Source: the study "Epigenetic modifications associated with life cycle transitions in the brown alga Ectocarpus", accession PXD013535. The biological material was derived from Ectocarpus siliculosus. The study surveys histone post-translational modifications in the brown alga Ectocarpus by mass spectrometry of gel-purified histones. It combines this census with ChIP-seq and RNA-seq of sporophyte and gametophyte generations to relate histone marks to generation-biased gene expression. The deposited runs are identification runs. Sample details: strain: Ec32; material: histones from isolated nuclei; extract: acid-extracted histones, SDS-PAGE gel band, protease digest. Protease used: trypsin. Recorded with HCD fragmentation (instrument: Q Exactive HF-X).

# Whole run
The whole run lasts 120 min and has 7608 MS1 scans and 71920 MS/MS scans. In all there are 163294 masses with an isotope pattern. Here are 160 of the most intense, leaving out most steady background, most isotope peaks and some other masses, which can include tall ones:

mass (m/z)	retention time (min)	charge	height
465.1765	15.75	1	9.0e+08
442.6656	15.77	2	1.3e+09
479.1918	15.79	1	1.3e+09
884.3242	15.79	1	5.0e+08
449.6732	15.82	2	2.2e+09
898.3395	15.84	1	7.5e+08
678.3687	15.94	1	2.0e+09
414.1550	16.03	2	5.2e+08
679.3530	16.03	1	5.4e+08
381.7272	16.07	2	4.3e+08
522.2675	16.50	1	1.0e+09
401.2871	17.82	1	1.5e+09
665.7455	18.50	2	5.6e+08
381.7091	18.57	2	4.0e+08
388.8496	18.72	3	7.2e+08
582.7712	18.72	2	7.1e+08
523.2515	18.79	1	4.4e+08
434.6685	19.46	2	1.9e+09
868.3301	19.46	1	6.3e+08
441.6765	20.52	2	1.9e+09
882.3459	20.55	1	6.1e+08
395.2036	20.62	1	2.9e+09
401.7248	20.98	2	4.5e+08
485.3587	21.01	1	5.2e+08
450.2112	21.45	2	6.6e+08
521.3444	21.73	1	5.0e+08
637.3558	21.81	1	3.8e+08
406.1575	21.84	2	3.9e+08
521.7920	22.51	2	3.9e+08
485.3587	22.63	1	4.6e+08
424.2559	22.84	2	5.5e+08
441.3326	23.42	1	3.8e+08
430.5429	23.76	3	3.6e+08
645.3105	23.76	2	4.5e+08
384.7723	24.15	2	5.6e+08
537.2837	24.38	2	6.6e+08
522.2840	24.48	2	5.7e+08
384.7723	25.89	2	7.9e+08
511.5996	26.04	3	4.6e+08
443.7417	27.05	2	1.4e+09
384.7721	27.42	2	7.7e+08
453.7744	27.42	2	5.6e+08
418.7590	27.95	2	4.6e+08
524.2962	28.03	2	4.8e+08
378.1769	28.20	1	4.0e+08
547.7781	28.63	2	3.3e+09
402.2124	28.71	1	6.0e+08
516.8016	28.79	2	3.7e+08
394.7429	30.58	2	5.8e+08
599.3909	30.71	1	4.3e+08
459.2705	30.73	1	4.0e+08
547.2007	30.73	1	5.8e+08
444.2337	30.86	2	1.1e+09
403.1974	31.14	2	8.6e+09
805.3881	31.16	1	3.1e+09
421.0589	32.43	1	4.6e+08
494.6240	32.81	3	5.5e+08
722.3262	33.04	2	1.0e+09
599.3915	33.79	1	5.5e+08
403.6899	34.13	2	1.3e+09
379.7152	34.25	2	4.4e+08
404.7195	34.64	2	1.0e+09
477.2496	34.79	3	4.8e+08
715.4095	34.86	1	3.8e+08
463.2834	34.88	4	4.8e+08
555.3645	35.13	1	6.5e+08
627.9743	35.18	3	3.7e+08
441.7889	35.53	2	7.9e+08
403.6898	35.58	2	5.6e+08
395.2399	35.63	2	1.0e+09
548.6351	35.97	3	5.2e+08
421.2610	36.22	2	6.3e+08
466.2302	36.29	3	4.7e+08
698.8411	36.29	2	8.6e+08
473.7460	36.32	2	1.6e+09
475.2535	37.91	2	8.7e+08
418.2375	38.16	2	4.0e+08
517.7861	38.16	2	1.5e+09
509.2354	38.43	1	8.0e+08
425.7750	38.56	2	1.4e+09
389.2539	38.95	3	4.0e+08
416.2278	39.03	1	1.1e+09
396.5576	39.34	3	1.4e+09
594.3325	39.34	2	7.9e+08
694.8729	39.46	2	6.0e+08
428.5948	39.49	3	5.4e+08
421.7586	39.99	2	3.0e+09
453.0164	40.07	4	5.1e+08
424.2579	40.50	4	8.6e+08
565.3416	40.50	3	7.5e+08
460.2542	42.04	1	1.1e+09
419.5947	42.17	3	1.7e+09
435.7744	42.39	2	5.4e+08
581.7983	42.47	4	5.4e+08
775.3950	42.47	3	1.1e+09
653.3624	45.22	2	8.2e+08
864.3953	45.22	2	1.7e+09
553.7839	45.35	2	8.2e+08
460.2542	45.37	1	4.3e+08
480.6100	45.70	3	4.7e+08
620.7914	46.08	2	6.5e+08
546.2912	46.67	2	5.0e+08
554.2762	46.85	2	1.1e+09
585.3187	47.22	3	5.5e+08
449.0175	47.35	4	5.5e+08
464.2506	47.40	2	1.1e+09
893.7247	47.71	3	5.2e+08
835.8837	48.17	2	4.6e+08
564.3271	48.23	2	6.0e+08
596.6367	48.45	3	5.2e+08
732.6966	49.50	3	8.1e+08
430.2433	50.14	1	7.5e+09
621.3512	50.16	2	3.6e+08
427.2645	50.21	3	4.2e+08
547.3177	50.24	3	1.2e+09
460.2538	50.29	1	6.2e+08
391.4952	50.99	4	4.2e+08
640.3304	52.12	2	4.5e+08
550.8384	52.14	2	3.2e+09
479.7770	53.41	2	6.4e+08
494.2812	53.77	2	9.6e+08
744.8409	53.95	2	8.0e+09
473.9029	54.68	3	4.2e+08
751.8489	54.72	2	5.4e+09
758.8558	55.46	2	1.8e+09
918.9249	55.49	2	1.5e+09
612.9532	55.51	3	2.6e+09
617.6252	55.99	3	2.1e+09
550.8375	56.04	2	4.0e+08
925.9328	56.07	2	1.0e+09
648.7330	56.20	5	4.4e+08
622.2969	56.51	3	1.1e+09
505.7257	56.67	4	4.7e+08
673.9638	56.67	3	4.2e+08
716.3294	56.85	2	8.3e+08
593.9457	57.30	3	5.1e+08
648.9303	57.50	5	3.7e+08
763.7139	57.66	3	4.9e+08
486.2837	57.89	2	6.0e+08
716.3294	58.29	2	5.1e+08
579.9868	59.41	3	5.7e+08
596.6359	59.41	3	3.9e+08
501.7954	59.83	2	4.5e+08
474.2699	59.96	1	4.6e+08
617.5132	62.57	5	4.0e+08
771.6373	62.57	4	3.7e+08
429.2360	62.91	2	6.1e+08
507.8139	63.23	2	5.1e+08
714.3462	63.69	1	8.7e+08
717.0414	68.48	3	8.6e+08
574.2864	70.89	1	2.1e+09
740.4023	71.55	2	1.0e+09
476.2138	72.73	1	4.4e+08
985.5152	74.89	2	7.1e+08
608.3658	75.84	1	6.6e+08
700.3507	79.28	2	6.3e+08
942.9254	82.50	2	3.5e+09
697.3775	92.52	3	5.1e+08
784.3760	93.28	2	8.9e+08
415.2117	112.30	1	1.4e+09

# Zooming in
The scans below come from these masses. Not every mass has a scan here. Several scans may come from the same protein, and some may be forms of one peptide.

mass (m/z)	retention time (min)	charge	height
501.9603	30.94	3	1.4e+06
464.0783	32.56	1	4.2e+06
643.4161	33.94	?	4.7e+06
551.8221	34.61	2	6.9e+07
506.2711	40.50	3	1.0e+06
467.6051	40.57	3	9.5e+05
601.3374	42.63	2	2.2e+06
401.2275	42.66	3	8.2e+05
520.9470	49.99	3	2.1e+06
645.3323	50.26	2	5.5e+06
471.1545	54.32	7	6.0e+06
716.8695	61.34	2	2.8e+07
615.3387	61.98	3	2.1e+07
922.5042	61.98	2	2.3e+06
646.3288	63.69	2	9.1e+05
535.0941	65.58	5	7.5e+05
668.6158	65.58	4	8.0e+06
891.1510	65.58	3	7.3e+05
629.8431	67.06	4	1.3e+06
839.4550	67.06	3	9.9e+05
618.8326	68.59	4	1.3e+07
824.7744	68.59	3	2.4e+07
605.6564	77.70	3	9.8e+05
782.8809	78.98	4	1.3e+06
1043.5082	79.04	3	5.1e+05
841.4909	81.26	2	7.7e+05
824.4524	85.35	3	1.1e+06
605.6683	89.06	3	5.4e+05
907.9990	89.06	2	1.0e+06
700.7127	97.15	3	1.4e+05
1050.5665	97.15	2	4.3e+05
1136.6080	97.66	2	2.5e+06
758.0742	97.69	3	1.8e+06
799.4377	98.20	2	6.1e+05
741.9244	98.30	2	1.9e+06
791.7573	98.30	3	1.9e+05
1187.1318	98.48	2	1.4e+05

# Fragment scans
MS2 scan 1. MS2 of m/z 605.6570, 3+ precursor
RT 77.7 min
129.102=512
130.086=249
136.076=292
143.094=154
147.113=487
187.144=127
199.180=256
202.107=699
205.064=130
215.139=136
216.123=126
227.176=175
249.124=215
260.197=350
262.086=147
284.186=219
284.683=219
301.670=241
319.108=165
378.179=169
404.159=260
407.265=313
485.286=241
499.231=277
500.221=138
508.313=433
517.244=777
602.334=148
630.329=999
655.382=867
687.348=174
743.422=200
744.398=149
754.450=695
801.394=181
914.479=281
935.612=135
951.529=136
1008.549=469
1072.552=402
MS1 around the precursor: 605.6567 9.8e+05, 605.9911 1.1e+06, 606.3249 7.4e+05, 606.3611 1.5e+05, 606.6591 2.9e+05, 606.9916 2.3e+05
Best candidate: C(cam)DKLIIGGGM(ox)VFTFLK - 99%
Source protein: Phosphoglycerate kinase (Esi_0151_0005, D8LFP9)
Peak labels: y1-18 at 129.102 | y1-17 at 130.086 | y1 at 147.113 | int(LI-28) at 199.180 | int(GM(ox)) at 205.064 | int(LI) at 227.176 | int(FT) at 249.124 | y2 at 260.197 | int(GGM(ox)) at 262.086 | int(GGGM(ox)) at 319.108 | b3 at 404.159 | y3 at 407.265 | b4-18 at 499.231 | b4-17 at 500.221 | y4 at 508.313 | b4 at 517.244 | a5 at 602.334 | b5 at 630.329 | y5 at 655.382 | y6 at 754.450 | b9 at 914.479 | y9-64 at 951.529 | y10-64 at 1008.549 | y10 at 1072.552

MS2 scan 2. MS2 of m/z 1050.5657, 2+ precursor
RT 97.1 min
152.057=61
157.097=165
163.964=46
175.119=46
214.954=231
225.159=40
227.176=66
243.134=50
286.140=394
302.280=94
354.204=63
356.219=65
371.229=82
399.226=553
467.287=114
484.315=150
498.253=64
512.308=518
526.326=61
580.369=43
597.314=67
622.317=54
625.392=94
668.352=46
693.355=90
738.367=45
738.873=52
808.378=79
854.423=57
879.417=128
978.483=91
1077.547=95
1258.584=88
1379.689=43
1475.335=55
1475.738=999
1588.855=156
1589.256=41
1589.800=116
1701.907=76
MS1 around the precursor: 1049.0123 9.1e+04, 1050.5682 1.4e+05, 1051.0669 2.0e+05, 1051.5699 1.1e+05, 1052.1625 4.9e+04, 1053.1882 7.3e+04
Best candidate: GVEIILPSDVVVADAFAADAK - 99%
Source protein: Phosphoglycerate kinase (Esi_0151_0005, D8LFP9)
Peak labels: b2 at 157.097 | int(II) at 227.176 | int(EI) at 243.134 | b3 at 286.140 | int(EII) at 356.219 | a4 at 371.229 | b4 at 399.226 | a5 at 484.315 | int(PSDVV) at 498.253 | b5 at 512.308 | y6 at 622.317 | b6 at 625.392 | y7 at 693.355 | y15^2+ at 738.367 | y15^2+ M+1 at 738.873 | y8 at 808.378 | y9 at 879.417 | y10 at 978.483 | y11 at 1077.547 | y15 at 1475.738 | y17 at 1701.907

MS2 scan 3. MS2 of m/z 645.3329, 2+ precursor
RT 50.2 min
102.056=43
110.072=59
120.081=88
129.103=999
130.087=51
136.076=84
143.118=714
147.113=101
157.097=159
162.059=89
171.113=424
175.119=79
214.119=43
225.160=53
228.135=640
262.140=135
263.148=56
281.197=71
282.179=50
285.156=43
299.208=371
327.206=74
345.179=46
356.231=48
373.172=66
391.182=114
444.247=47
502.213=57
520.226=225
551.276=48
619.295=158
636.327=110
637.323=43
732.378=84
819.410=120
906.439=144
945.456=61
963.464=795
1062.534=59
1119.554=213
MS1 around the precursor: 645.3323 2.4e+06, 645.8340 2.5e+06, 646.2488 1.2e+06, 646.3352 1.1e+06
Best candidate: GLGVGSSLVEEDK - 99%
Source protein: Phosphoglycerate kinase (Esi_0151_0005, D8LFP9)
Peak labels: imm. E at 102.056 | y1-18 at 129.103 | y1-17 at 130.087 | a2 at 143.118 | y1 at 147.113 | int(GV) at 157.097 | b2 at 171.113 | int(GVG) at 214.119 | b3 at 228.135 | y2 at 262.140 | a4 at 299.208 | b4 at 327.206 | int(GSSL) at 345.179 | y3-18 at 373.172 | y3 at 391.182 | y4-18 at 502.213 | y4 at 520.226 | y11-18^2+ at 551.276 | y5 at 619.295 | p-18^2+ at 636.327 | y6 at 732.378 | y7 at 819.410 | y8 at 906.439 | y9-18 at 945.456 | y9 at 963.464 | y10 at 1062.534 | y11 at 1119.554

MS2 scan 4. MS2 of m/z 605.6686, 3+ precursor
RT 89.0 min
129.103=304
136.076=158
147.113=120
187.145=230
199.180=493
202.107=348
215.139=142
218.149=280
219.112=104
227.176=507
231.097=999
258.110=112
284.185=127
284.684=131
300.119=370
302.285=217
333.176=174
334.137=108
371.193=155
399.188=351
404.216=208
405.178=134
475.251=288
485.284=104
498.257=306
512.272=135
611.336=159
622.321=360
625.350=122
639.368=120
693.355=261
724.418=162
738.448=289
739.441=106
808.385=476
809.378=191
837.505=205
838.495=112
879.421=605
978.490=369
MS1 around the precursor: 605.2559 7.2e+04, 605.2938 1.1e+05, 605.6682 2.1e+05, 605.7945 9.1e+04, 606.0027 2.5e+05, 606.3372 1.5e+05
Relative to scan 2, the neutral mass is about 285.13 Da lighter. The peaks in common include scan 2's y6, y7, y8, y9 and y10. Shifted by that mass: that scan's b5 to 227.176 (b2 here).
Best candidate: IILPSDVVVADAFAADAK - 99%
Source protein: Phosphoglycerate kinase (Esi_0151_0005, D8LFP9)
Peak labels: y1-18 at 129.103 | y1 at 147.113 | a2 at 199.180 | y2 at 218.149 | int(AF) at 219.112 | b2 at 227.176 | int(ADA) at 258.110 | int(PSD) at 300.119 | y3 at 333.176 | int(DAF) at 334.137 | int(PSDV) at 399.188 | y4 at 404.216 | int(ADAF) at 405.178 | y5 at 475.251 | int(PSDVV) at 498.257 | y6 at 622.321 | b6 at 639.368 | y7 at 693.355 | b7 at 738.448 | y8 at 808.385 | b8 at 837.505 | y9 at 879.421 | y10 at 978.490

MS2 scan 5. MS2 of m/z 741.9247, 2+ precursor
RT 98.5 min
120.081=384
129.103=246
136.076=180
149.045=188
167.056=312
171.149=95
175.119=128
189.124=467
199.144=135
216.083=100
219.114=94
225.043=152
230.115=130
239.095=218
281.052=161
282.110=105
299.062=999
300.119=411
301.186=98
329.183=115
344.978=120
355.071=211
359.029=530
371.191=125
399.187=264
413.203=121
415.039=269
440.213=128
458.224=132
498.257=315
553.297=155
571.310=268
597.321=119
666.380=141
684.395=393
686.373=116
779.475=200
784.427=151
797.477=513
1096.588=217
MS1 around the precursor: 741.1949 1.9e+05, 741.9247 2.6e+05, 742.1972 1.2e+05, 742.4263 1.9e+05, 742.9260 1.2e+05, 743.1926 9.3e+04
Best candidate: TAGVEIILPSDVVVA - 99%
Source protein: Phosphoglycerate kinase (Esi_0151_0005, D8LFP9)
Peak labels: y2 at 189.124 | b3 at 230.115 | int(PSD-18) at 282.110 | int(PSD) at 300.119 | a4 at 301.186 | b4 at 329.183 | int(PSDV) at 399.187 | int(LPSD) at 413.203 | b5-18 at 440.213 | b5 at 458.224 | int(PSDVV) at 498.257 | b6-18 at 553.297 | b6 at 571.310 | int(PSDVVV) at 597.321 | b7-18 at 666.380 | b7 at 684.395 | y7 at 686.373 | b8-18 at 779.475 | b8 at 797.477 | b11 at 1096.588

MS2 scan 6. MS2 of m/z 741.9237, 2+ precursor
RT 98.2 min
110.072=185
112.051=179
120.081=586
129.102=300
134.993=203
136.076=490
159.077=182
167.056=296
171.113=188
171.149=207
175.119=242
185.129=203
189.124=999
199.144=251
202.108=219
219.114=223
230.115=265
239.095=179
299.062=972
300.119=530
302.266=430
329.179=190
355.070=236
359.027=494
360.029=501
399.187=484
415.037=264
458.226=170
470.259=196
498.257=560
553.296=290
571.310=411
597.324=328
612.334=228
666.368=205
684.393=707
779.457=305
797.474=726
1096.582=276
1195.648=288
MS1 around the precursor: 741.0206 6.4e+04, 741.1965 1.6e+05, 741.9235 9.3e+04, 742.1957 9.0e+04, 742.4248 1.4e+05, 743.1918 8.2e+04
Same precursor as scan 5 and at about the same time. The peaks in common include scan 5's b3, b4, b5, b6, b7, b8, b11 and y2.
Best candidate: TAGVEIILPSDVVVA - 99%
Source protein: Phosphoglycerate kinase (Esi_0151_0005, D8LFP9)
Peak labels: y2-18 at 171.113 | y2 at 189.124 | b3 at 230.115 | int(PSD) at 300.119 | b4 at 329.179 | int(PSDV) at 399.187 | b5 at 458.226 | int(PSDVV) at 498.257 | b6-18 at 553.296 | b6 at 571.310 | int(PSDVVV) at 597.324 | b7 at 684.393 | b8-18 at 779.457 | b8 at 797.474 | b11 at 1096.582 | b12 at 1195.648

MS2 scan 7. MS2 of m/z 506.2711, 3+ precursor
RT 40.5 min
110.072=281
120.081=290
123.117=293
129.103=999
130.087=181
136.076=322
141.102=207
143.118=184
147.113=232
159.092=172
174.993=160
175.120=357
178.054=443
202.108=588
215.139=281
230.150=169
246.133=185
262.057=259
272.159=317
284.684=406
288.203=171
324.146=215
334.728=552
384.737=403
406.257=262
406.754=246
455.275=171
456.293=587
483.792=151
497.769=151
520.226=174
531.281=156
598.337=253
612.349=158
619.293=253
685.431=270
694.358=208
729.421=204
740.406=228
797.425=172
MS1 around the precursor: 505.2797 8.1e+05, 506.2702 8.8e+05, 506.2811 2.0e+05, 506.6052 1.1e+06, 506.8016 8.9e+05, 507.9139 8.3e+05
Relative to scan 3, this peptide measures about 227.14 Da heavier. Shared peaks include scan 3's y1, y4 and y5. Moved by the same mass: scan 3's b3 to 455.275 (b5 here).
Best candidate: ARGLGVGSSLVEEDK - 90%
Source protein: Phosphoglycerate kinase (Esi_0151_0005, D8LFP9)
Peak labels: y1-18 at 129.103 | y1-17 at 130.087 | y1 at 147.113 | b5 at 455.275 | y4 at 520.226 | y5 at 619.293

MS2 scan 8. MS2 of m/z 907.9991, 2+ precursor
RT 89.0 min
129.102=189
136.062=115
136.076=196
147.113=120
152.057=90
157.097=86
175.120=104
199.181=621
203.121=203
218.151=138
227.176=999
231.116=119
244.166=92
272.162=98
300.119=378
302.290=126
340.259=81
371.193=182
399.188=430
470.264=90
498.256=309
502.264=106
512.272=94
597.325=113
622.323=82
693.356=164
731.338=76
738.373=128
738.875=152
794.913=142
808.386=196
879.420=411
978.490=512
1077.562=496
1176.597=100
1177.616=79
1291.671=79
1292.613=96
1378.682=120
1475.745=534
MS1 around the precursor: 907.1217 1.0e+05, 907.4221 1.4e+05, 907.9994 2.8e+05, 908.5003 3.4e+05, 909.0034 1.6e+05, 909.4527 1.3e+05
Same neutral mass as scan 4, at another charge and at about the same time. The peaks in common include scan 4's b2, y1, y2, y6, y7, y8, y9 and y10.
Best candidate: IILPSDVVVADAFAADAK - 99%
Source protein: Phosphoglycerate kinase (Esi_0151_0005, D8LFP9)
Peak labels: y1-18 at 129.102 | y1 at 147.113 | a2 at 199.181 | y2 at 218.151 | b2 at 227.176 | int(PSD) at 300.119 | b3 at 340.259 | int(PSDV) at 399.188 | int(PSDVV) at 498.256 | int(PSDVVV) at 597.325 | y6 at 622.323 | y7 at 693.356 | y15^2+ at 738.373 | y15^2+ M+1 at 738.875 | y16^2+ at 794.913 | y8 at 808.386 | y9 at 879.420 | y10 at 978.490 | y11 at 1077.562 | y13 at 1291.671 | y14 at 1378.682 | y15 at 1475.745

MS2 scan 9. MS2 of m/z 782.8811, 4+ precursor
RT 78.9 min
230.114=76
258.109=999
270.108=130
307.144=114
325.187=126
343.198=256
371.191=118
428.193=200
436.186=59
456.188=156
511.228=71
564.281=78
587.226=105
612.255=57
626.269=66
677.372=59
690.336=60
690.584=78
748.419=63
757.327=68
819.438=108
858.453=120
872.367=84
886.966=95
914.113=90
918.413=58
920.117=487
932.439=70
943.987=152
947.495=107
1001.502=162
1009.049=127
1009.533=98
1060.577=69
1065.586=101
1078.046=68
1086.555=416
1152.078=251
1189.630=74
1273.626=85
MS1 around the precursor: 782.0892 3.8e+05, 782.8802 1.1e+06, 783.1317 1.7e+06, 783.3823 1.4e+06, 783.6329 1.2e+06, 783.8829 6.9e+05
Best candidate: ADAIPDGWMGLDNGPEATKEIQAALKEC(cam)K - 99%
Source protein: Phosphoglycerate kinase (Esi_0151_0005, D8LFP9)
Peak labels: a3 at 230.114 | b3 at 258.109 | int(PDG) at 270.108 | y2 at 307.144 | a4 at 343.198 | b4 at 371.191 | y3 at 436.186 | int(PDGW) at 456.188 | y4 at 564.281 | int(PDGWM) at 587.226 | y5 at 677.372 | y7 at 819.438 | y15^2+ at 858.453 | y16^2+ at 886.966 | y25^3+ at 920.117 | y17^2+ at 943.987 | y8 at 947.495 | y18^2+ at 1001.502 | y9 at 1060.577 | y20-17^2+ at 1078.046 | y20^2+ at 1086.555 | y21^2+ at 1152.078 | y10 at 1189.630 | y23^2+ at 1273.626

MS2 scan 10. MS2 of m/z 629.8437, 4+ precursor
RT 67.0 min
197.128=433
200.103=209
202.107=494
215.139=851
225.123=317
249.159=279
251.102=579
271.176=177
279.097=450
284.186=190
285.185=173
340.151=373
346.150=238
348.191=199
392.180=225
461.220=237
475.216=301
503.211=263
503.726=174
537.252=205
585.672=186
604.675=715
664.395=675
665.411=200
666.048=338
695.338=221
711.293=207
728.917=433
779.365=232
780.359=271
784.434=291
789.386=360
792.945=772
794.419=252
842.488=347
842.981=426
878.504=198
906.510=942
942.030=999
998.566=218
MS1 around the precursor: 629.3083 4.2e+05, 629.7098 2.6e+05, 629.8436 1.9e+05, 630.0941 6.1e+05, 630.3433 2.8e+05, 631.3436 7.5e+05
Best candidate: ELDYLAGAVQEPKRPFAAIVGGSK - 90%
Source protein: Phosphoglycerate kinase (Esi_0151_0005, D8LFP9)
Peak labels: int(AGA) at 200.103 | a2 at 215.139 | b2-18 at 225.123 | int(DY-28) at 251.102 | int(DY) at 279.097 | b3-18 at 340.151 | y4 at 348.191 | int(LDY) at 392.180 | b4-18 at 503.211 | y17^3+ at 585.672 | y18^3+ at 604.675 | y13^2+ at 664.395 | y20^3+ at 666.048 | y14^2+ at 728.917 | y15-17^2+ at 784.434 | y15^2+ at 792.945 | y16^2+ at 842.488 | y18^2+ at 906.510 | y19^2+ at 942.030 | y20^2+ at 998.566

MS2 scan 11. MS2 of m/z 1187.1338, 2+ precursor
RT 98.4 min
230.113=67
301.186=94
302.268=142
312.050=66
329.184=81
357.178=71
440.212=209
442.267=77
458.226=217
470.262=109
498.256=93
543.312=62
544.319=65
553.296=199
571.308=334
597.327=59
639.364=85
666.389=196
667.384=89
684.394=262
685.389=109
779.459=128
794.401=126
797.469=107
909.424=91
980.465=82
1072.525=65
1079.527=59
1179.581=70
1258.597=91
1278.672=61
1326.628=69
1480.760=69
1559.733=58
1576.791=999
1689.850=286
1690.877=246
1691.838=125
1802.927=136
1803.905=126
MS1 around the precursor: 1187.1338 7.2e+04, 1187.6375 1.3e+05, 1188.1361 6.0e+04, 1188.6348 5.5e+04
Against scan 5, this peptide measures about 890.42 Da heavier. Shared peaks include that scan's b3, b4, b5, b6, b7 and b8. Moved by the same mass: that scan's y2 to 1079.527 (y11 here), y7 to 1576.791 (y16 here).
Best candidate: TAGVEIILPSDVVVADAFAADAKT - 90%
Source protein: Phosphoglycerate kinase (Esi_0151_0005, D8LFP9)
Peak labels: b3 at 230.113 | y3-18 at 301.186 | b4 at 329.184 | int(AGVE) at 357.178 | b5-18 at 440.212 | b5 at 458.226 | int(PSDVV) at 498.256 | a6 at 543.312 | b6-18 at 553.296 | b6 at 571.308 | int(PSDVVV) at 597.327 | b7-18 at 666.389 | b7 at 684.394 | b8-18 at 779.459 | y8 at 794.401 | b8 at 797.469 | y9 at 909.424 | y10 at 980.465 | y11 at 1079.527 | y16-17 at 1559.733 | y16 at 1576.791 | y17 at 1689.850 | y18 at 1802.927

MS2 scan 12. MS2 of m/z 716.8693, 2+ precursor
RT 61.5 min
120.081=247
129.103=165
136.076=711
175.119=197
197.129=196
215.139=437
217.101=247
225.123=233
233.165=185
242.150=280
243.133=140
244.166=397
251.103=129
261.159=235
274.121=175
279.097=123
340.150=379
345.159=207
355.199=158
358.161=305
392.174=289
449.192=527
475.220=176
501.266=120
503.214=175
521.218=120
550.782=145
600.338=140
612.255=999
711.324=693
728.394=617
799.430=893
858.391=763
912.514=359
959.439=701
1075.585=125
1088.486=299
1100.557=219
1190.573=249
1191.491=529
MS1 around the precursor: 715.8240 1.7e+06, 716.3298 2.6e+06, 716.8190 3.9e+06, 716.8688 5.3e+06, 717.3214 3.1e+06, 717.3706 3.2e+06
Best candidate: ELDYLAGAVQEPK - 99%
Source protein: Phosphoglycerate kinase (Esi_0151_0005, D8LFP9)
Peak labels: y1-18 at 129.103 | imm. Y at 136.076 | a2 at 215.139 | b2-18 at 225.123 | int(LAG) at 242.150 | b2 at 243.133 | y2 at 244.166 | b3-18 at 340.150 | y3-18 at 355.199 | b3 at 358.161 | y4 at 501.266 | b4-18 at 503.214 | b4 at 521.218 | y5 at 600.338 | y7 at 728.394 | y8 at 799.430 | y9 at 912.514 | y10 at 1075.585

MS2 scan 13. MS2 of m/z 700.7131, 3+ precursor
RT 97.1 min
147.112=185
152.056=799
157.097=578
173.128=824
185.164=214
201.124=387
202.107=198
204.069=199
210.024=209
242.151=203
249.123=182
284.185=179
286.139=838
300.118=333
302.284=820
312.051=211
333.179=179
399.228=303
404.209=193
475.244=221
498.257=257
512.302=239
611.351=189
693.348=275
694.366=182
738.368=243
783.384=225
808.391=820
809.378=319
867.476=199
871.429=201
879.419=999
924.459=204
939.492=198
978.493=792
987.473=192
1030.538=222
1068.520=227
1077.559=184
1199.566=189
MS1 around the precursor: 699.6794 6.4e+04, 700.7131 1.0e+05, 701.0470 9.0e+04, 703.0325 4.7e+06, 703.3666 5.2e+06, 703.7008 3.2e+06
Same neutral mass as scan 2, in a different charge state and at about the same time. Recurring here: that scan's b4, b5, y7, y8, y9, y10, y11 and y15^2+.
Best candidate: GVEIILPSDVVVADAFAADAK - 99%
Source protein: Phosphoglycerate kinase (Esi_0151_0005, D8LFP9)
Peak labels: y1 at 147.112 | b2 at 157.097 | y2-17 at 201.124 | b3 at 286.139 | int(PSD) at 300.118 | y3 at 333.179 | b4 at 399.228 | y4 at 404.209 | y5 at 475.244 | int(PSDVV) at 498.257 | b5 at 512.302 | y7 at 693.348 | y15^2+ at 738.368 | y8 at 808.391 | y9 at 879.419 | y10 at 978.493 | y11 at 1077.559

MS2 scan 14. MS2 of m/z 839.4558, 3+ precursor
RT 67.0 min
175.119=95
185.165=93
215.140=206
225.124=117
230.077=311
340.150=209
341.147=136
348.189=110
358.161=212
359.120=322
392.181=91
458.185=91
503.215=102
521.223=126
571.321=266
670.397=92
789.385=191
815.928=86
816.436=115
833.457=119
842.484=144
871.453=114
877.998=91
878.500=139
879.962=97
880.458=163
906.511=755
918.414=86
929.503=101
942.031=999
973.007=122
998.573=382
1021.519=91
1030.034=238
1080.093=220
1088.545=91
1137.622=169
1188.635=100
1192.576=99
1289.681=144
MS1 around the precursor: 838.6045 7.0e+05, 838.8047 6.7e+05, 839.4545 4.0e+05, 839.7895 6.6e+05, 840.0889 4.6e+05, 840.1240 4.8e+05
The same neutral mass as scan 10, in a different charge state and at about the same time. The peaks in common include scan 10's y4, y16^2+, y18^2+, y19^2+ and y20^2+.
Best candidate: ELDYLAGAVQEPKRPFAAIVGGSK - 90%
Source protein: Phosphoglycerate kinase (Esi_0151_0005, D8LFP9)
Peak labels: a2 at 215.140 | b2-18 at 225.124 | b3-18 at 340.150 | y4 at 348.189 | b3 at 358.161 | int(LDY) at 392.181 | b4-18 at 503.215 | b4 at 521.223 | p-18^3+ at 833.457 | y16^2+ at 842.484 | y17^2+ at 877.998 | y17^2+ M+1 at 878.500 | y18^2+ at 906.511 | y10-17 at 929.503 | y19^2+ at 942.031 | y20^2+ at 998.573 | y21^2+ at 1080.093 | y22^2+ at 1137.622

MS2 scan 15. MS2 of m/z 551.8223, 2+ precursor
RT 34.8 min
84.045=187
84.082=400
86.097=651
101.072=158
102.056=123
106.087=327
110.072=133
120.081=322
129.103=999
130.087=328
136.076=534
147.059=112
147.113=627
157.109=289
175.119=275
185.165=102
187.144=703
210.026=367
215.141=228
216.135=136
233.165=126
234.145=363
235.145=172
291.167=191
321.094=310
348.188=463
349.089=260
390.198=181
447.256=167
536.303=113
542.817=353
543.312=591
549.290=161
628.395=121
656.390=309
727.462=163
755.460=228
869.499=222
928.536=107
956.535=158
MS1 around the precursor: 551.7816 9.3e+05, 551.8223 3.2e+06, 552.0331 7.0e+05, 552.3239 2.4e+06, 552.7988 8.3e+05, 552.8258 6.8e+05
Best candidate: RPFAAIVGGSK - 99%
Source protein: Phosphoglycerate kinase (Esi_0151_0005, D8LFP9)
Peak labels: imm. K-17 at 84.082 | imm. L/I at 86.097 | imm. F at 120.081 | y1-18 at 129.103 | y1-17 at 130.087 | y1 at 147.113 | y2-18 at 216.135 | y2 at 234.145 | y3 at 291.167 | y4 at 348.188 | y5 at 447.256 | p-18^2+ at 542.817 | a6 at 628.395 | b6 at 656.390 | a7 at 727.462 | b7 at 755.460 | b9 at 869.499 | y10-18 at 928.536 | b10 at 956.535

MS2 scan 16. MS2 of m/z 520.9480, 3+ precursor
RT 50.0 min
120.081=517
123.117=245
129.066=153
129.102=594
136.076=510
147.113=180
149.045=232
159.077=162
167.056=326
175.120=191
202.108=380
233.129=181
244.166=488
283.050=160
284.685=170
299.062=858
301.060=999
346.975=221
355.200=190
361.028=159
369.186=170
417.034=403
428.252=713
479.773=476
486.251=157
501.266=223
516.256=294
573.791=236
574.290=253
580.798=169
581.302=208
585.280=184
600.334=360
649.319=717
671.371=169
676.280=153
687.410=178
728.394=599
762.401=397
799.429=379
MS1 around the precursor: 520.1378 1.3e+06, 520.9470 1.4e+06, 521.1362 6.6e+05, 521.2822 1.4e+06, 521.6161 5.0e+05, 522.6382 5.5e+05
Relative to scan 12, this peptide measures about 128.10 Da heavier. Shared peaks include that scan's y2, y4, y5, y7 and y8. Moved by the same mass: scan 12's b3 to 486.251 (b4 here), b4 to 649.319 (b5 here).
Best candidate: KELDYLAGAVQEPK - 99%
Source protein: Phosphoglycerate kinase (Esi_0151_0005, D8LFP9)
Peak labels: y1-18 at 129.102 | imm. Y at 136.076 | y1 at 147.113 | y2 at 244.166 | y3-18 at 355.200 | b4 at 486.251 | y4 at 501.266 | y5 at 600.334 | b5 at 649.319 | y6 at 671.371 | y7 at 728.394 | b6 at 762.401 | y8 at 799.429

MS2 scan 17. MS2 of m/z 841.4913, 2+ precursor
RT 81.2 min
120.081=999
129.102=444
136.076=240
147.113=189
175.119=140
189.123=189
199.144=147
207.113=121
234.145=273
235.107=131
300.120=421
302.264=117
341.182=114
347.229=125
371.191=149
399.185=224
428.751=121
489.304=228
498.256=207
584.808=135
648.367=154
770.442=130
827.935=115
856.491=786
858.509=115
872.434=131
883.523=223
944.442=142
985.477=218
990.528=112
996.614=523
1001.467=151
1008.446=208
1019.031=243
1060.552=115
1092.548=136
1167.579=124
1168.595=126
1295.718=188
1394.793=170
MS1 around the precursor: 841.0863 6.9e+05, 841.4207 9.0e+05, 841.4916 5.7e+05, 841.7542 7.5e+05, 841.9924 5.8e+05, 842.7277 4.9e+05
Relative to scan 5, this peptide measures about 199.13 Da heavier. Shared peaks include scan 5's y2. Shifted by that mass: that scan's b6 to 770.442 (b8 here), b7 to 883.523 (b9 here), b8 to 996.614 (b10 here), b11 to 1295.718 (b13 here).
Best candidate: AKTAGVEIILPSDVVVA - 90%
Source protein: Phosphoglycerate kinase (Esi_0151_0005, D8LFP9)
Peak labels: y2 at 189.123 | b13^2+ at 648.367 | b8 at 770.442 | b9 at 883.523 | b10 at 996.614 | b13 at 1295.718 | b14 at 1394.793

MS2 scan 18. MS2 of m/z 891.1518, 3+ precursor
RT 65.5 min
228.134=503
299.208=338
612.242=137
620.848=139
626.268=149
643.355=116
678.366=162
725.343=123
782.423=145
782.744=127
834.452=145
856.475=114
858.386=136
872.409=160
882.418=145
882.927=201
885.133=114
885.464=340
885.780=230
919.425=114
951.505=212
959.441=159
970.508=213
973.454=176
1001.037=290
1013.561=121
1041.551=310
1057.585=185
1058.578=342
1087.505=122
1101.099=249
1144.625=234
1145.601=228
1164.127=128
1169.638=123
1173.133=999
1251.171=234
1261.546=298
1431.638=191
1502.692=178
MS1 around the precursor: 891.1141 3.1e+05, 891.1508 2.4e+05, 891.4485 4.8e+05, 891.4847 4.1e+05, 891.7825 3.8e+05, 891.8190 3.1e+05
Best candidate: GLGVGSSLVEEDKLELAKELEEKAK - 90%
Source protein: Phosphoglycerate kinase (Esi_0151_0005, D8LFP9)
Peak labels: b3 at 228.134 | y23^3+ at 834.452 | y16^2+ at 951.505 | y17^2+ at 1001.037 | y18^2+ at 1057.585 | y19^2+ at 1101.099 | y20^2+ at 1144.625 | y21-18^2+ at 1164.127 | y21^2+ at 1173.133 | y23^2+ at 1251.171

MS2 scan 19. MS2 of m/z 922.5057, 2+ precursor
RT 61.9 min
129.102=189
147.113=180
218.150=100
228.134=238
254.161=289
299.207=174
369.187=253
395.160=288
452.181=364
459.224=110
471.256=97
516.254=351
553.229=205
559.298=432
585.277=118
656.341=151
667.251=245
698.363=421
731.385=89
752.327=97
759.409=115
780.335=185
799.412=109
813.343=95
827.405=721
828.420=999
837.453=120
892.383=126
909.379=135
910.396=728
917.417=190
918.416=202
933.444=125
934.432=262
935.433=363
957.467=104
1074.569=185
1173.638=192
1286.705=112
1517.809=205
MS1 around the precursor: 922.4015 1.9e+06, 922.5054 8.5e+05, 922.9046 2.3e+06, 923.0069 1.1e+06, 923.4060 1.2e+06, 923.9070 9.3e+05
Against scan 3, this peptide measures about 554.35 Da heavier. Shared peaks include that scan's b3 and y1. Shifted by that mass: scan 3's y4 to 1074.569 (y9 here), y5 to 1173.638 (y10 here), y9 to 1517.809 (y14 here).
Best candidate: GLGVGSSLVEEDKLELAK - 99%
Source protein: Phosphoglycerate kinase (Esi_0151_0005, D8LFP9)
Peak labels: y1-18 at 129.102 | y1 at 147.113 | y2 at 218.150 | b3 at 228.134 | b6 at 471.256 | y14^2+ at 759.409 | y16^2+ at 837.453 | y9 at 1074.569 | y10 at 1173.638 | y14 at 1517.809

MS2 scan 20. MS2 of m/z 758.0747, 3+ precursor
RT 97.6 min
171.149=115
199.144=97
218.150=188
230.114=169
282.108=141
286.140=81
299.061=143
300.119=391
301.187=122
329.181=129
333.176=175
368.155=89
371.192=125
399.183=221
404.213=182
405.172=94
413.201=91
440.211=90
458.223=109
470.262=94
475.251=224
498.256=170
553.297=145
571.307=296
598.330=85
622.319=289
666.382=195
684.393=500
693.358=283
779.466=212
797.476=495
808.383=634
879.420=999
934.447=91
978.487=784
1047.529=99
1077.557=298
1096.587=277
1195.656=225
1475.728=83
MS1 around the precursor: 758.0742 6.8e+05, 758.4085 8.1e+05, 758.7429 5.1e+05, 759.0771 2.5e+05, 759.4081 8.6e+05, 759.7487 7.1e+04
Against scan 11, the neutral mass is about 101.05 Da lighter. The peaks in common include scan 11's b3, b4, b5, b6, b7 and b8. Moved by the same mass: that scan's y8 to 693.358 (y7 here), y9 to 808.383 (y8 here), y10 to 879.420 (y9 here), y11 to 978.487 (y10 here), y16 to 1475.728 (y15 here).
Best candidate: TAGVEIILPSDVVVADAFAADAK - 99%
Source protein: Phosphoglycerate kinase (Esi_0151_0005, D8LFP9)
Peak labels: int(VV-28) at 171.149 | int(VV) at 199.144 | y2 at 218.150 | b3 at 230.114 | int(PSD-18) at 282.108 | int(GVE) at 286.140 | int(PSD) at 300.119 | a4 at 301.187 | b4 at 329.181 | y3 at 333.176 | y4 at 404.213 | int(LPSD) at 413.201 | y9^2+ at 440.211 | b5 at 458.223 | y5 at 475.251 | int(PSDVV) at 498.256 | b6-18 at 553.297 | b6 at 571.307 | y6 at 622.319 | b7-18 at 666.382 | b7 at 684.393 | y7 at 693.358 | b8-18 at 779.466 | b8 at 797.476 | y8 at 808.383 | y9 at 879.420 | y10 at 978.487 | y11 at 1077.557 | b11 at 1096.587 | b12 at 1195.656 | y15 at 1475.728

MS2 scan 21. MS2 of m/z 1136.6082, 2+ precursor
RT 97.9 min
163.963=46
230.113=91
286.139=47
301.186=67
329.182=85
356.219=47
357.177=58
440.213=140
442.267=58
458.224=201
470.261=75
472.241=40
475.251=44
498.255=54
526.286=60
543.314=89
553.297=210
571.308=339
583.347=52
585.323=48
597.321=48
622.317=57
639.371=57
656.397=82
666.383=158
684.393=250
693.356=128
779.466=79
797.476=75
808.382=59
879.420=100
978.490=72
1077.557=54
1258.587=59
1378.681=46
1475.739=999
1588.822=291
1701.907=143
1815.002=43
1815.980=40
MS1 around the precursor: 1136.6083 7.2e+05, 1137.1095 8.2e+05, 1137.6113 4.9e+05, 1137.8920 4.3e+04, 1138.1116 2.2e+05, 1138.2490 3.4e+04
The same neutral mass as scan 20, at another charge and at about the same time. Recurring here: scan 20's y5, y6, y7, y8, y9, y10, y11 and y15.
Best candidate: TAGVEIILPSDVVVADAFAADAK - 99%
Source protein: Phosphoglycerate kinase (Esi_0151_0005, D8LFP9)
Peak labels: b3 at 230.113 | int(GVE) at 286.139 | a4 at 301.186 | b4 at 329.182 | int(EII) at 356.219 | int(AGVE) at 357.177 | b5-18 at 440.213 | b5 at 458.224 | y5 at 475.251 | int(PSDVV) at 498.255 | a6 at 543.314 | b6-18 at 553.297 | b6 at 571.308 | int(PSDVVV) at 597.321 | y6 at 622.317 | a7 at 656.397 | b7-18 at 666.383 | b7 at 684.393 | y7 at 693.356 | b8-18 at 779.466 | b8 at 797.476 | y8 at 808.382 | y9 at 879.420 | y10 at 978.490 | y11 at 1077.557 | y14 at 1378.681 | y15 at 1475.739 | y16 at 1588.822 | y17 at 1701.907 | y18 at 1815.002

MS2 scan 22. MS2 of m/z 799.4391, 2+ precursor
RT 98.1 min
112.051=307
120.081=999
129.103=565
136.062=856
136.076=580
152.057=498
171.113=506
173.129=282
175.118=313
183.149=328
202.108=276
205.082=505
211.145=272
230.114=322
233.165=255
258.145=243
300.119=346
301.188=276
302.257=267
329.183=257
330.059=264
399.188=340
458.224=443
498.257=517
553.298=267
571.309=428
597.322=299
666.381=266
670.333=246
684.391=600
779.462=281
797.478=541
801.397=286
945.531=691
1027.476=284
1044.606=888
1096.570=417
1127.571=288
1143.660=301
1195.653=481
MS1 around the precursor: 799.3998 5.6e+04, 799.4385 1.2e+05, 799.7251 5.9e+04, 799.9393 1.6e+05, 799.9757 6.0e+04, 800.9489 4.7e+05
Relative to scan 5, this peptide measures about 115.03 Da heavier. Recurring here: scan 5's b3, b4, b5, b6, b7 and b8. Shifted by that mass: scan 5's y7 to 801.397 (y8 here).
Best candidate: TAGVEIILPSDVVVAD - 99%
Source protein: Phosphoglycerate kinase (Esi_0151_0005, D8LFP9)
Peak labels: y2 at 205.082 | b3 at 230.114 | int(PSD) at 300.119 | a4 at 301.188 | b4 at 329.183 | int(PSDV) at 399.188 | b5 at 458.224 | int(PSDVV) at 498.257 | b6-18 at 553.298 | b6 at 571.309 | int(PSDVVV) at 597.322 | b7-18 at 666.381 | b7 at 684.391 | b8-18 at 779.462 | b8 at 797.478 | y8 at 801.397 | b12 at 1195.653

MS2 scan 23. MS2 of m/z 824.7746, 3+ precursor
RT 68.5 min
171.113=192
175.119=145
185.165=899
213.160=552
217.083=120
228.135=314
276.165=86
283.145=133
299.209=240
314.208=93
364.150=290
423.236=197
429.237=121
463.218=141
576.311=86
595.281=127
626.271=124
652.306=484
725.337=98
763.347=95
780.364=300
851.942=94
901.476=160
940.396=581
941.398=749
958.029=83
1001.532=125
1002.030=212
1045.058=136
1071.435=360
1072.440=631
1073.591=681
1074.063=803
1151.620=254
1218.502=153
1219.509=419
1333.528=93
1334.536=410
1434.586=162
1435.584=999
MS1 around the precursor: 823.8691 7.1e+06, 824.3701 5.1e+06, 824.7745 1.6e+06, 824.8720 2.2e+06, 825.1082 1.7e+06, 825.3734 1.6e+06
Compared with scan 18, this peptide measures about 199.13 Da lighter. Shared peaks include that scan's b3. Moved by the same mass, divided by the ion's charge: scan 18's y16^2+ to 851.942 (y14^2+ here), y17^2+ to 901.476 (y15^2+ here), y18^2+ to 958.029 (y16^2+ here), y19^2+ to 1001.532 (y17^2+ here), y20^2+ to 1045.058 (y18^2+ here).
Best candidate: GLGVGSSLVEEDKLELAKELEEK - 90%
Source protein: Phosphoglycerate kinase (Esi_0151_0005, D8LFP9)
Peak labels: b2 at 171.113 | b3 at 228.135 | y14^2+ at 851.942 | y15^2+ at 901.476 | y16^2+ at 958.029 | y17^2+ at 1001.532 | y17^2+ M+1 at 1002.030 | y18^2+ at 1045.058 | y21^2+ at 1151.620

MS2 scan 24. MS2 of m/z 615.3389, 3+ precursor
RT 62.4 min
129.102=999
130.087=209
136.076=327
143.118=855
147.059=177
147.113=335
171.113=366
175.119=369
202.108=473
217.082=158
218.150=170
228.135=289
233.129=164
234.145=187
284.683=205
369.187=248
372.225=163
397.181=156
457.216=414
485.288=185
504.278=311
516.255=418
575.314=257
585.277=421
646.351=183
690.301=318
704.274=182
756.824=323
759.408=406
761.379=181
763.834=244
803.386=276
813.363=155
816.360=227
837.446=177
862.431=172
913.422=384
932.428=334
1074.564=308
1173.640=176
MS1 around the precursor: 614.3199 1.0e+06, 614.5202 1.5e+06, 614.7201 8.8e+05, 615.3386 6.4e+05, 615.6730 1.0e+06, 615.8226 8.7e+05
The same neutral mass as scan 19, at another charge and at about the same time. Recurring here: scan 19's b3, y1, y2, y9, y10, y14^2+ and y16^2+.
Best candidate: GLGVGSSLVEEDKLELAK - 90%
Source protein: Phosphoglycerate kinase (Esi_0151_0005, D8LFP9)
Peak labels: y1-18 at 129.102 | y1-17 at 130.087 | a2 at 143.118 | y1 at 147.113 | b2 at 171.113 | y2 at 218.150 | b3 at 228.135 | y14^2+ at 759.408 | y16^2+ at 837.446 | y9 at 1074.564 | y10 at 1173.640

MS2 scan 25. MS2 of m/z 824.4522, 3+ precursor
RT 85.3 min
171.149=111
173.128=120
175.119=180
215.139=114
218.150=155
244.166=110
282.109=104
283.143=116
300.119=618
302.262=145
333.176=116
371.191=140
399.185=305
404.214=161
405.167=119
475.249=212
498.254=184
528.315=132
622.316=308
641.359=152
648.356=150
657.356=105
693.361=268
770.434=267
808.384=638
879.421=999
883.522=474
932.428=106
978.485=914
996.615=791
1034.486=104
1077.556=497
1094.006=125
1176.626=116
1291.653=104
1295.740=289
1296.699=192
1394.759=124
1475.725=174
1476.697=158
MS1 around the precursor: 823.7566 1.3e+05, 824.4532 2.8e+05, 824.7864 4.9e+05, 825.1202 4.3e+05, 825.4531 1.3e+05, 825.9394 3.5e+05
Compared with scan 20, this peptide measures about 199.13 Da heavier. Shared peaks include that scan's y5, y6, y7, y8, y9, y10, y11 and y15. Shifted by that mass: scan 20's b4 to 528.315 (b6 here), b5 to 657.356 (b7 here), b6 to 770.434 (b8 here), b7 to 883.522 (b9 here), b8 to 996.615 (b10 here).
Best candidate: AKTAGVEIILPSDVVVADAFAADAK - 99%
Source protein: Phosphoglycerate kinase (Esi_0151_0005, D8LFP9)
Peak labels: y2 at 218.150 | int(PSD-18) at 282.109 | int(PSD) at 300.119 | y3 at 333.176 | int(PSDV) at 399.185 | y4 at 404.214 | y5 at 475.249 | int(PSDVV) at 498.254 | b6 at 528.315 | y6 at 622.316 | b13^2+ at 648.356 | b7 at 657.356 | y7 at 693.361 | b8 at 770.434 | y8 at 808.384 | y9 at 879.421 | b9 at 883.522 | y10 at 978.485 | b10 at 996.615 | y11 at 1077.556 | y12 at 1176.626 | y13 at 1291.653 | b13 at 1295.740 | y15 at 1475.725

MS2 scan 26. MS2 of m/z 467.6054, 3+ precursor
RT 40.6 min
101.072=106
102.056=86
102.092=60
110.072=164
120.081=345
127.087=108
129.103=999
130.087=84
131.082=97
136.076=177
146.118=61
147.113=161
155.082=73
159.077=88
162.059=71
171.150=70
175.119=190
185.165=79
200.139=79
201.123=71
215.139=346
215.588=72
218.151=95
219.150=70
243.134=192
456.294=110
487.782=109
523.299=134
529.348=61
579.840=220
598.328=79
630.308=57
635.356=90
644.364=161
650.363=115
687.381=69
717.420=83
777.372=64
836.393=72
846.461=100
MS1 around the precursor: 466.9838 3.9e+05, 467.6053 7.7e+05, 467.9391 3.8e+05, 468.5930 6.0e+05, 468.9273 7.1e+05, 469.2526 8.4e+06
Best candidate: LELAKELEEKAK - 99%
Source protein: Phosphoglycerate kinase (Esi_0151_0005, D8LFP9)
Peak labels: imm. E at 102.056 | y1-18 at 129.103 | y1-17 at 130.087 | y1 at 147.113 | y2-18 at 200.139 | y2-17 at 201.123 | a2 at 215.139 | y2 at 218.151 | b2 at 243.134 | y8^2+ at 487.782 | y9^2+ at 523.299 | y10^2+ at 579.840 | y11-18^2+ at 635.356 | y11^2+ at 644.364 | y6 at 717.420 | y7 at 846.461

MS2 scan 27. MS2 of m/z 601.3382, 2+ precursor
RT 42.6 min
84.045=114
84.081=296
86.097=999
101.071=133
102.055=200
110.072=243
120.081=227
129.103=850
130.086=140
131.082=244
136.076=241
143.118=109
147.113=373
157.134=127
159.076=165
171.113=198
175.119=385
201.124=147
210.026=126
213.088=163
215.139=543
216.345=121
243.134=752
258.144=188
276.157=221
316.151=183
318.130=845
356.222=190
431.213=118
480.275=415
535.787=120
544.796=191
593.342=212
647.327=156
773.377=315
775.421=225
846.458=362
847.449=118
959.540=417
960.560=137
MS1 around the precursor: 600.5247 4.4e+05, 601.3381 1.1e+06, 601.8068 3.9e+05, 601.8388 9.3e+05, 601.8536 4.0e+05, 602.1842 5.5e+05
Against scan 26, the neutral mass is about 199.13 Da lighter. The peaks in common include scan 26's b2 and y1. Shifted by that mass, divided by the ion's charge: scan 26's y7 to 647.327 (y5 here), y10^2+ to 480.275 (y8^2+ here), y11^2+ to 544.796 (y9^2+ here).
Best candidate: LELAKELEEK - 99%
Source protein: Phosphoglycerate kinase (Esi_0151_0005, D8LFP9)
Peak labels: imm. E-18 at 84.045 | imm. K-17 at 84.081 | imm. L/I at 86.097 | imm. E at 102.055 | y1-18 at 129.103 | y1-17 at 130.086 | y1 at 147.113 | a2 at 215.139 | b2 at 243.134 | y2-18 at 258.144 | y2 at 276.157 | b3 at 356.222 | y8^2+ at 480.275 | y9-18^2+ at 535.787 | y9^2+ at 544.796 | y5 at 647.327 | y6 at 775.421 | y7 at 846.458 | y8 at 959.540

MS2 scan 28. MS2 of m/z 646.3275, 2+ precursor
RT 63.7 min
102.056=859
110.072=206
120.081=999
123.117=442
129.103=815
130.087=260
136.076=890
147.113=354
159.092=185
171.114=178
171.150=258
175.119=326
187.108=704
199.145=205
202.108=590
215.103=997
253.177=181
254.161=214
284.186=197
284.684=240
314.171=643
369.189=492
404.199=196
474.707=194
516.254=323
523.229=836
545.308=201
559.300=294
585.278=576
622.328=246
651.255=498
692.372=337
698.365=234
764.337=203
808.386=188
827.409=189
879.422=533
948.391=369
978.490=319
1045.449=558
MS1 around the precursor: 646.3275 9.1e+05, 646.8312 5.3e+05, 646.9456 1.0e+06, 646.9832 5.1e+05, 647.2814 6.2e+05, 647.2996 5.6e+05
Relative to scan 8, the neutral mass is about 523.34 Da lighter. The peaks in common include scan 8's y1, y8, y9 and y10.
Best candidate: DVVVADAFAADAK - 99%
Source protein: Phosphoglycerate kinase (Esi_0151_0005, D8LFP9)
Peak labels: imm. F at 120.081 | y1-18 at 129.103 | y1-17 at 130.087 | y1 at 147.113 | a2 at 187.108 | b2 at 215.103 | b3 at 314.171 | y8 at 808.386 | y9 at 879.422 | y10 at 978.490

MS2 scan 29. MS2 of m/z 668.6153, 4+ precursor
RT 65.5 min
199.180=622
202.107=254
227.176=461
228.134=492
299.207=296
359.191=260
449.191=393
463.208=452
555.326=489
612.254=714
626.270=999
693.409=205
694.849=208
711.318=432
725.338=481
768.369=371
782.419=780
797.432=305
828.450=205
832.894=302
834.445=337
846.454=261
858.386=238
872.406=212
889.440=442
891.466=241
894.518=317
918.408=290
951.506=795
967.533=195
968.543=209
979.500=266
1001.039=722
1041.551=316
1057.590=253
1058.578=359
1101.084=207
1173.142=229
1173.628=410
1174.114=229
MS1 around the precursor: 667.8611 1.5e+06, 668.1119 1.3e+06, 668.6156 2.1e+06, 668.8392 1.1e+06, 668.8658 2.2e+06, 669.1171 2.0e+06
The same neutral mass as scan 18, in a different charge state and at about the same time. Recurring here: that scan's b3, y16^2+, y17^2+, y18^2+ and y23^3+.
Best candidate: GLGVGSSLVEEDKLELAKELEEKAK - 90%
Source protein: Phosphoglycerate kinase (Esi_0151_0005, D8LFP9)
Peak labels: b3 at 228.134 | y21^3+ at 782.419 | y7-18 at 828.450 | y23^3+ at 834.445 | y7 at 846.454 | y16^2+ at 951.506 | y17^2+ at 1001.039 | y18^2+ at 1057.590

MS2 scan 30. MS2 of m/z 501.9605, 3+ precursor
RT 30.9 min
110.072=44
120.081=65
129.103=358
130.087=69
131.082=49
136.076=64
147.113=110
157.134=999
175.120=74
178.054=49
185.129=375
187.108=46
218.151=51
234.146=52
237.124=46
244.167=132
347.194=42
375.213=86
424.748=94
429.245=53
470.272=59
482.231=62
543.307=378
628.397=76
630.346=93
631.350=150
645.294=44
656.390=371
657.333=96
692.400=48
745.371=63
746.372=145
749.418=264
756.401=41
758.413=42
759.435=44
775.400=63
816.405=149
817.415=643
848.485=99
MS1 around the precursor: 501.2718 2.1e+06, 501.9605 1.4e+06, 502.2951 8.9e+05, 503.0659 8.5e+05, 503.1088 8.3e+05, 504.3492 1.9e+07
Against scan 15, this peptide measures about 401.23 Da heavier. Recurring here: that scan's b6, y1 and y2. Shifted by that mass: that scan's y3 to 692.400 (y7 here), y4 to 749.418 (y8 here), y5 to 848.485 (y9 here).
Best candidate: RPFAAIVGGSKVSSK - 90%
Source protein: Phosphoglycerate kinase (Esi_0151_0005, D8LFP9)
Peak labels: imm. F at 120.081 | y1-18 at 129.103 | y1-17 at 130.087 | y1 at 147.113 | y2 at 234.146 | y8^2+ at 375.213 | y9^2+ at 424.748 | b5 at 543.307 | a6 at 628.397 | b6 at 656.390 | y7 at 692.400 | y8 at 749.418 | y9 at 848.485

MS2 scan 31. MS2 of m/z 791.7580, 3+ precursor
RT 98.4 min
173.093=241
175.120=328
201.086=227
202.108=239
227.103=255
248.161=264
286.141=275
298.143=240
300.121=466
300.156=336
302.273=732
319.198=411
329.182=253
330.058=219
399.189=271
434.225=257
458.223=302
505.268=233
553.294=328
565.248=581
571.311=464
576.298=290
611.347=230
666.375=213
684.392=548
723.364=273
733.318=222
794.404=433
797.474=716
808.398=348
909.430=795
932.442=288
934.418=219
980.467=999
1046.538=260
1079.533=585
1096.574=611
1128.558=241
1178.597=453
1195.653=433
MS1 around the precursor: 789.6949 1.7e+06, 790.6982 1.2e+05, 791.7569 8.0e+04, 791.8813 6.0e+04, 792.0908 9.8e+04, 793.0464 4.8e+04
The same neutral mass as scan 11, in a different charge state and at about the same time. Recurring here: scan 11's b5, b6, b7, b8, y8, y9, y10 and y11.
Best candidate: TAGVEIILPSDVVVADAFAADAKT - 99%
Source protein: Phosphoglycerate kinase (Esi_0151_0005, D8LFP9)
Peak labels: b2 at 173.093 | y2 at 248.161 | int(GVE) at 286.141 | int(PSD) at 300.121 | y3 at 319.198 | b4 at 329.182 | int(PSDV) at 399.189 | y4 at 434.225 | b5 at 458.223 | y5 at 505.268 | b6-18 at 553.294 | b6 at 571.311 | y6 at 576.298 | b7-18 at 666.375 | b7 at 684.392 | y7 at 723.364 | y8 at 794.404 | b8 at 797.474 | y9 at 909.430 | y10 at 980.467 | y11 at 1079.533 | b11 at 1096.574 | y12 at 1178.597 | b12 at 1195.653

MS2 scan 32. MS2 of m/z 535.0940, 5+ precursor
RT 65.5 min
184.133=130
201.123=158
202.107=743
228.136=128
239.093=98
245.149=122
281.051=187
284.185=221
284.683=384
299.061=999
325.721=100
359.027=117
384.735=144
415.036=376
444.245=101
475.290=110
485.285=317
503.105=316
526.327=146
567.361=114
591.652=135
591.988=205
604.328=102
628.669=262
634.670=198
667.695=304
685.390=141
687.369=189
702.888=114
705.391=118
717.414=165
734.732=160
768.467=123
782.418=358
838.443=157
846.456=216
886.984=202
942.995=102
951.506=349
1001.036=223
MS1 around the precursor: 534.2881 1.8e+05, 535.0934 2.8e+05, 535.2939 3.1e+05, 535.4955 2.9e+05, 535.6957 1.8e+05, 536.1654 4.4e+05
Same neutral mass as scan 18, in a different charge state and at about the same time. Recurring here: that scan's b3, y16^2+ and y17^2+.
Best candidate: GLGVGSSLVEEDKLELAKELEEKAK - 90%
Source protein: Phosphoglycerate kinase (Esi_0151_0005, D8LFP9)
Peak labels: y2-17 at 201.123 | b3 at 228.136 | y4 at 475.290 | y15^3+ at 591.652 | y15^3+ M+1 at 591.988 | y5 at 604.328 | y16^3+ at 634.670 | y17^3+ at 667.695 | y18^3+ at 705.391 | y6 at 717.414 | y21^3+ at 782.418 | y7 at 846.456 | y15^2+ at 886.984 | y16-17^2+ at 942.995 | y16^2+ at 951.506 | y17^2+ at 1001.036

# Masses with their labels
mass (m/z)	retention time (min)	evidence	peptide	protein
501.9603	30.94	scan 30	RPFAAIVGGSKVSSK	Phosphoglycerate kinase (D8LFP9)
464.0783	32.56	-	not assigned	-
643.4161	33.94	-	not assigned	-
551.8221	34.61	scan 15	RPFAAIVGGSK	Phosphoglycerate kinase (D8LFP9)
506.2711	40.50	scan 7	ARGLGVGSSLVEEDK	Phosphoglycerate kinase (D8LFP9)
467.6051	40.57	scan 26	LELAKELEEKAK	Phosphoglycerate kinase (D8LFP9)
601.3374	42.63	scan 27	LELAKELEEK	Phosphoglycerate kinase (D8LFP9)
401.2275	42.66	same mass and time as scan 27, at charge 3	LELAKELEEK	Phosphoglycerate kinase (D8LFP9)
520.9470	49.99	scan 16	KELDYLAGAVQEPK	Phosphoglycerate kinase (D8LFP9)
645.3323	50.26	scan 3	GLGVGSSLVEEDK	Phosphoglycerate kinase (D8LFP9)
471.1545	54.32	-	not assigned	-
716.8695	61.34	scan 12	ELDYLAGAVQEPK	Phosphoglycerate kinase (D8LFP9)
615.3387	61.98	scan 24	GLGVGSSLVEEDKLELAK	Phosphoglycerate kinase (D8LFP9)
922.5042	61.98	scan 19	GLGVGSSLVEEDKLELAK	Phosphoglycerate kinase (D8LFP9)
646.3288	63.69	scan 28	DVVVADAFAADAK	Phosphoglycerate kinase (D8LFP9)
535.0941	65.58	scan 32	GLGVGSSLVEEDKLELAKELEEKAK	Phosphoglycerate kinase (D8LFP9)
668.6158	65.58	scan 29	GLGVGSSLVEEDKLELAKELEEKAK	Phosphoglycerate kinase (D8LFP9)
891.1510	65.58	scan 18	GLGVGSSLVEEDKLELAKELEEKAK	Phosphoglycerate kinase (D8LFP9)
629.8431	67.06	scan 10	ELDYLAGAVQEPKRPFAAIVGGSK	Phosphoglycerate kinase (D8LFP9)
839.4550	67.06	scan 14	ELDYLAGAVQEPKRPFAAIVGGSK	Phosphoglycerate kinase (D8LFP9)
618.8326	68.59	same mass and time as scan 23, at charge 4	GLGVGSSLVEEDKLELAKELEEK	Phosphoglycerate kinase (D8LFP9)
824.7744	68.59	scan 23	GLGVGSSLVEEDKLELAKELEEK	Phosphoglycerate kinase (D8LFP9)
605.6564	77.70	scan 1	C(cam)DKLIIGGGM(ox)VFTFLK	Phosphoglycerate kinase (D8LFP9)
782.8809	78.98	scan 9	ADAIPDGWMGLDNGPEATKEIQAALKEC(cam)K	Phosphoglycerate kinase (D8LFP9)
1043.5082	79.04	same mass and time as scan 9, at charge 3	ADAIPDGWMGLDNGPEATKEIQAALKEC(cam)K	Phosphoglycerate kinase (D8LFP9)
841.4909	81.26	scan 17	AKTAGVEIILPSDVVVA	Phosphoglycerate kinase (D8LFP9)
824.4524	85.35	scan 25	AKTAGVEIILPSDVVVADAFAADAK	Phosphoglycerate kinase (D8LFP9)
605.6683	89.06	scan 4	IILPSDVVVADAFAADAK	Phosphoglycerate kinase (D8LFP9)
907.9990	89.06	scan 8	IILPSDVVVADAFAADAK	Phosphoglycerate kinase (D8LFP9)
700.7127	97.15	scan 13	GVEIILPSDVVVADAFAADAK	Phosphoglycerate kinase (D8LFP9)
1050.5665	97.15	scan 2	GVEIILPSDVVVADAFAADAK	Phosphoglycerate kinase (D8LFP9)
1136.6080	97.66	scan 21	TAGVEIILPSDVVVADAFAADAK	Phosphoglycerate kinase (D8LFP9)
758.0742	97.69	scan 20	TAGVEIILPSDVVVADAFAADAK	Phosphoglycerate kinase (D8LFP9)
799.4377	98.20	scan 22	TAGVEIILPSDVVVAD	Phosphoglycerate kinase (D8LFP9)
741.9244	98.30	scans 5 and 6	TAGVEIILPSDVVVA	Phosphoglycerate kinase (D8LFP9)
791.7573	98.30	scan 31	TAGVEIILPSDVVVADAFAADAKT	Phosphoglycerate kinase (D8LFP9)
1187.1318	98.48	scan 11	TAGVEIILPSDVVVADAFAADAKT	Phosphoglycerate kinase (D8LFP9)

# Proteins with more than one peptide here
- Scans 1, 2, 3, 4, 5, 6, 7, 8, 9, 10, 11, 12, 13, 14, 15, 16, 17, 18, 19, 20, 21, 22, 23, 24, 25, 26, 27, 28, 29, 30, 31 and 32: 23 peptides of Phosphoglycerate kinase (Esi_0151_0005, D8LFP9). These scans cover residues 221-249, 260-326 and 331-359 of its 444 residues.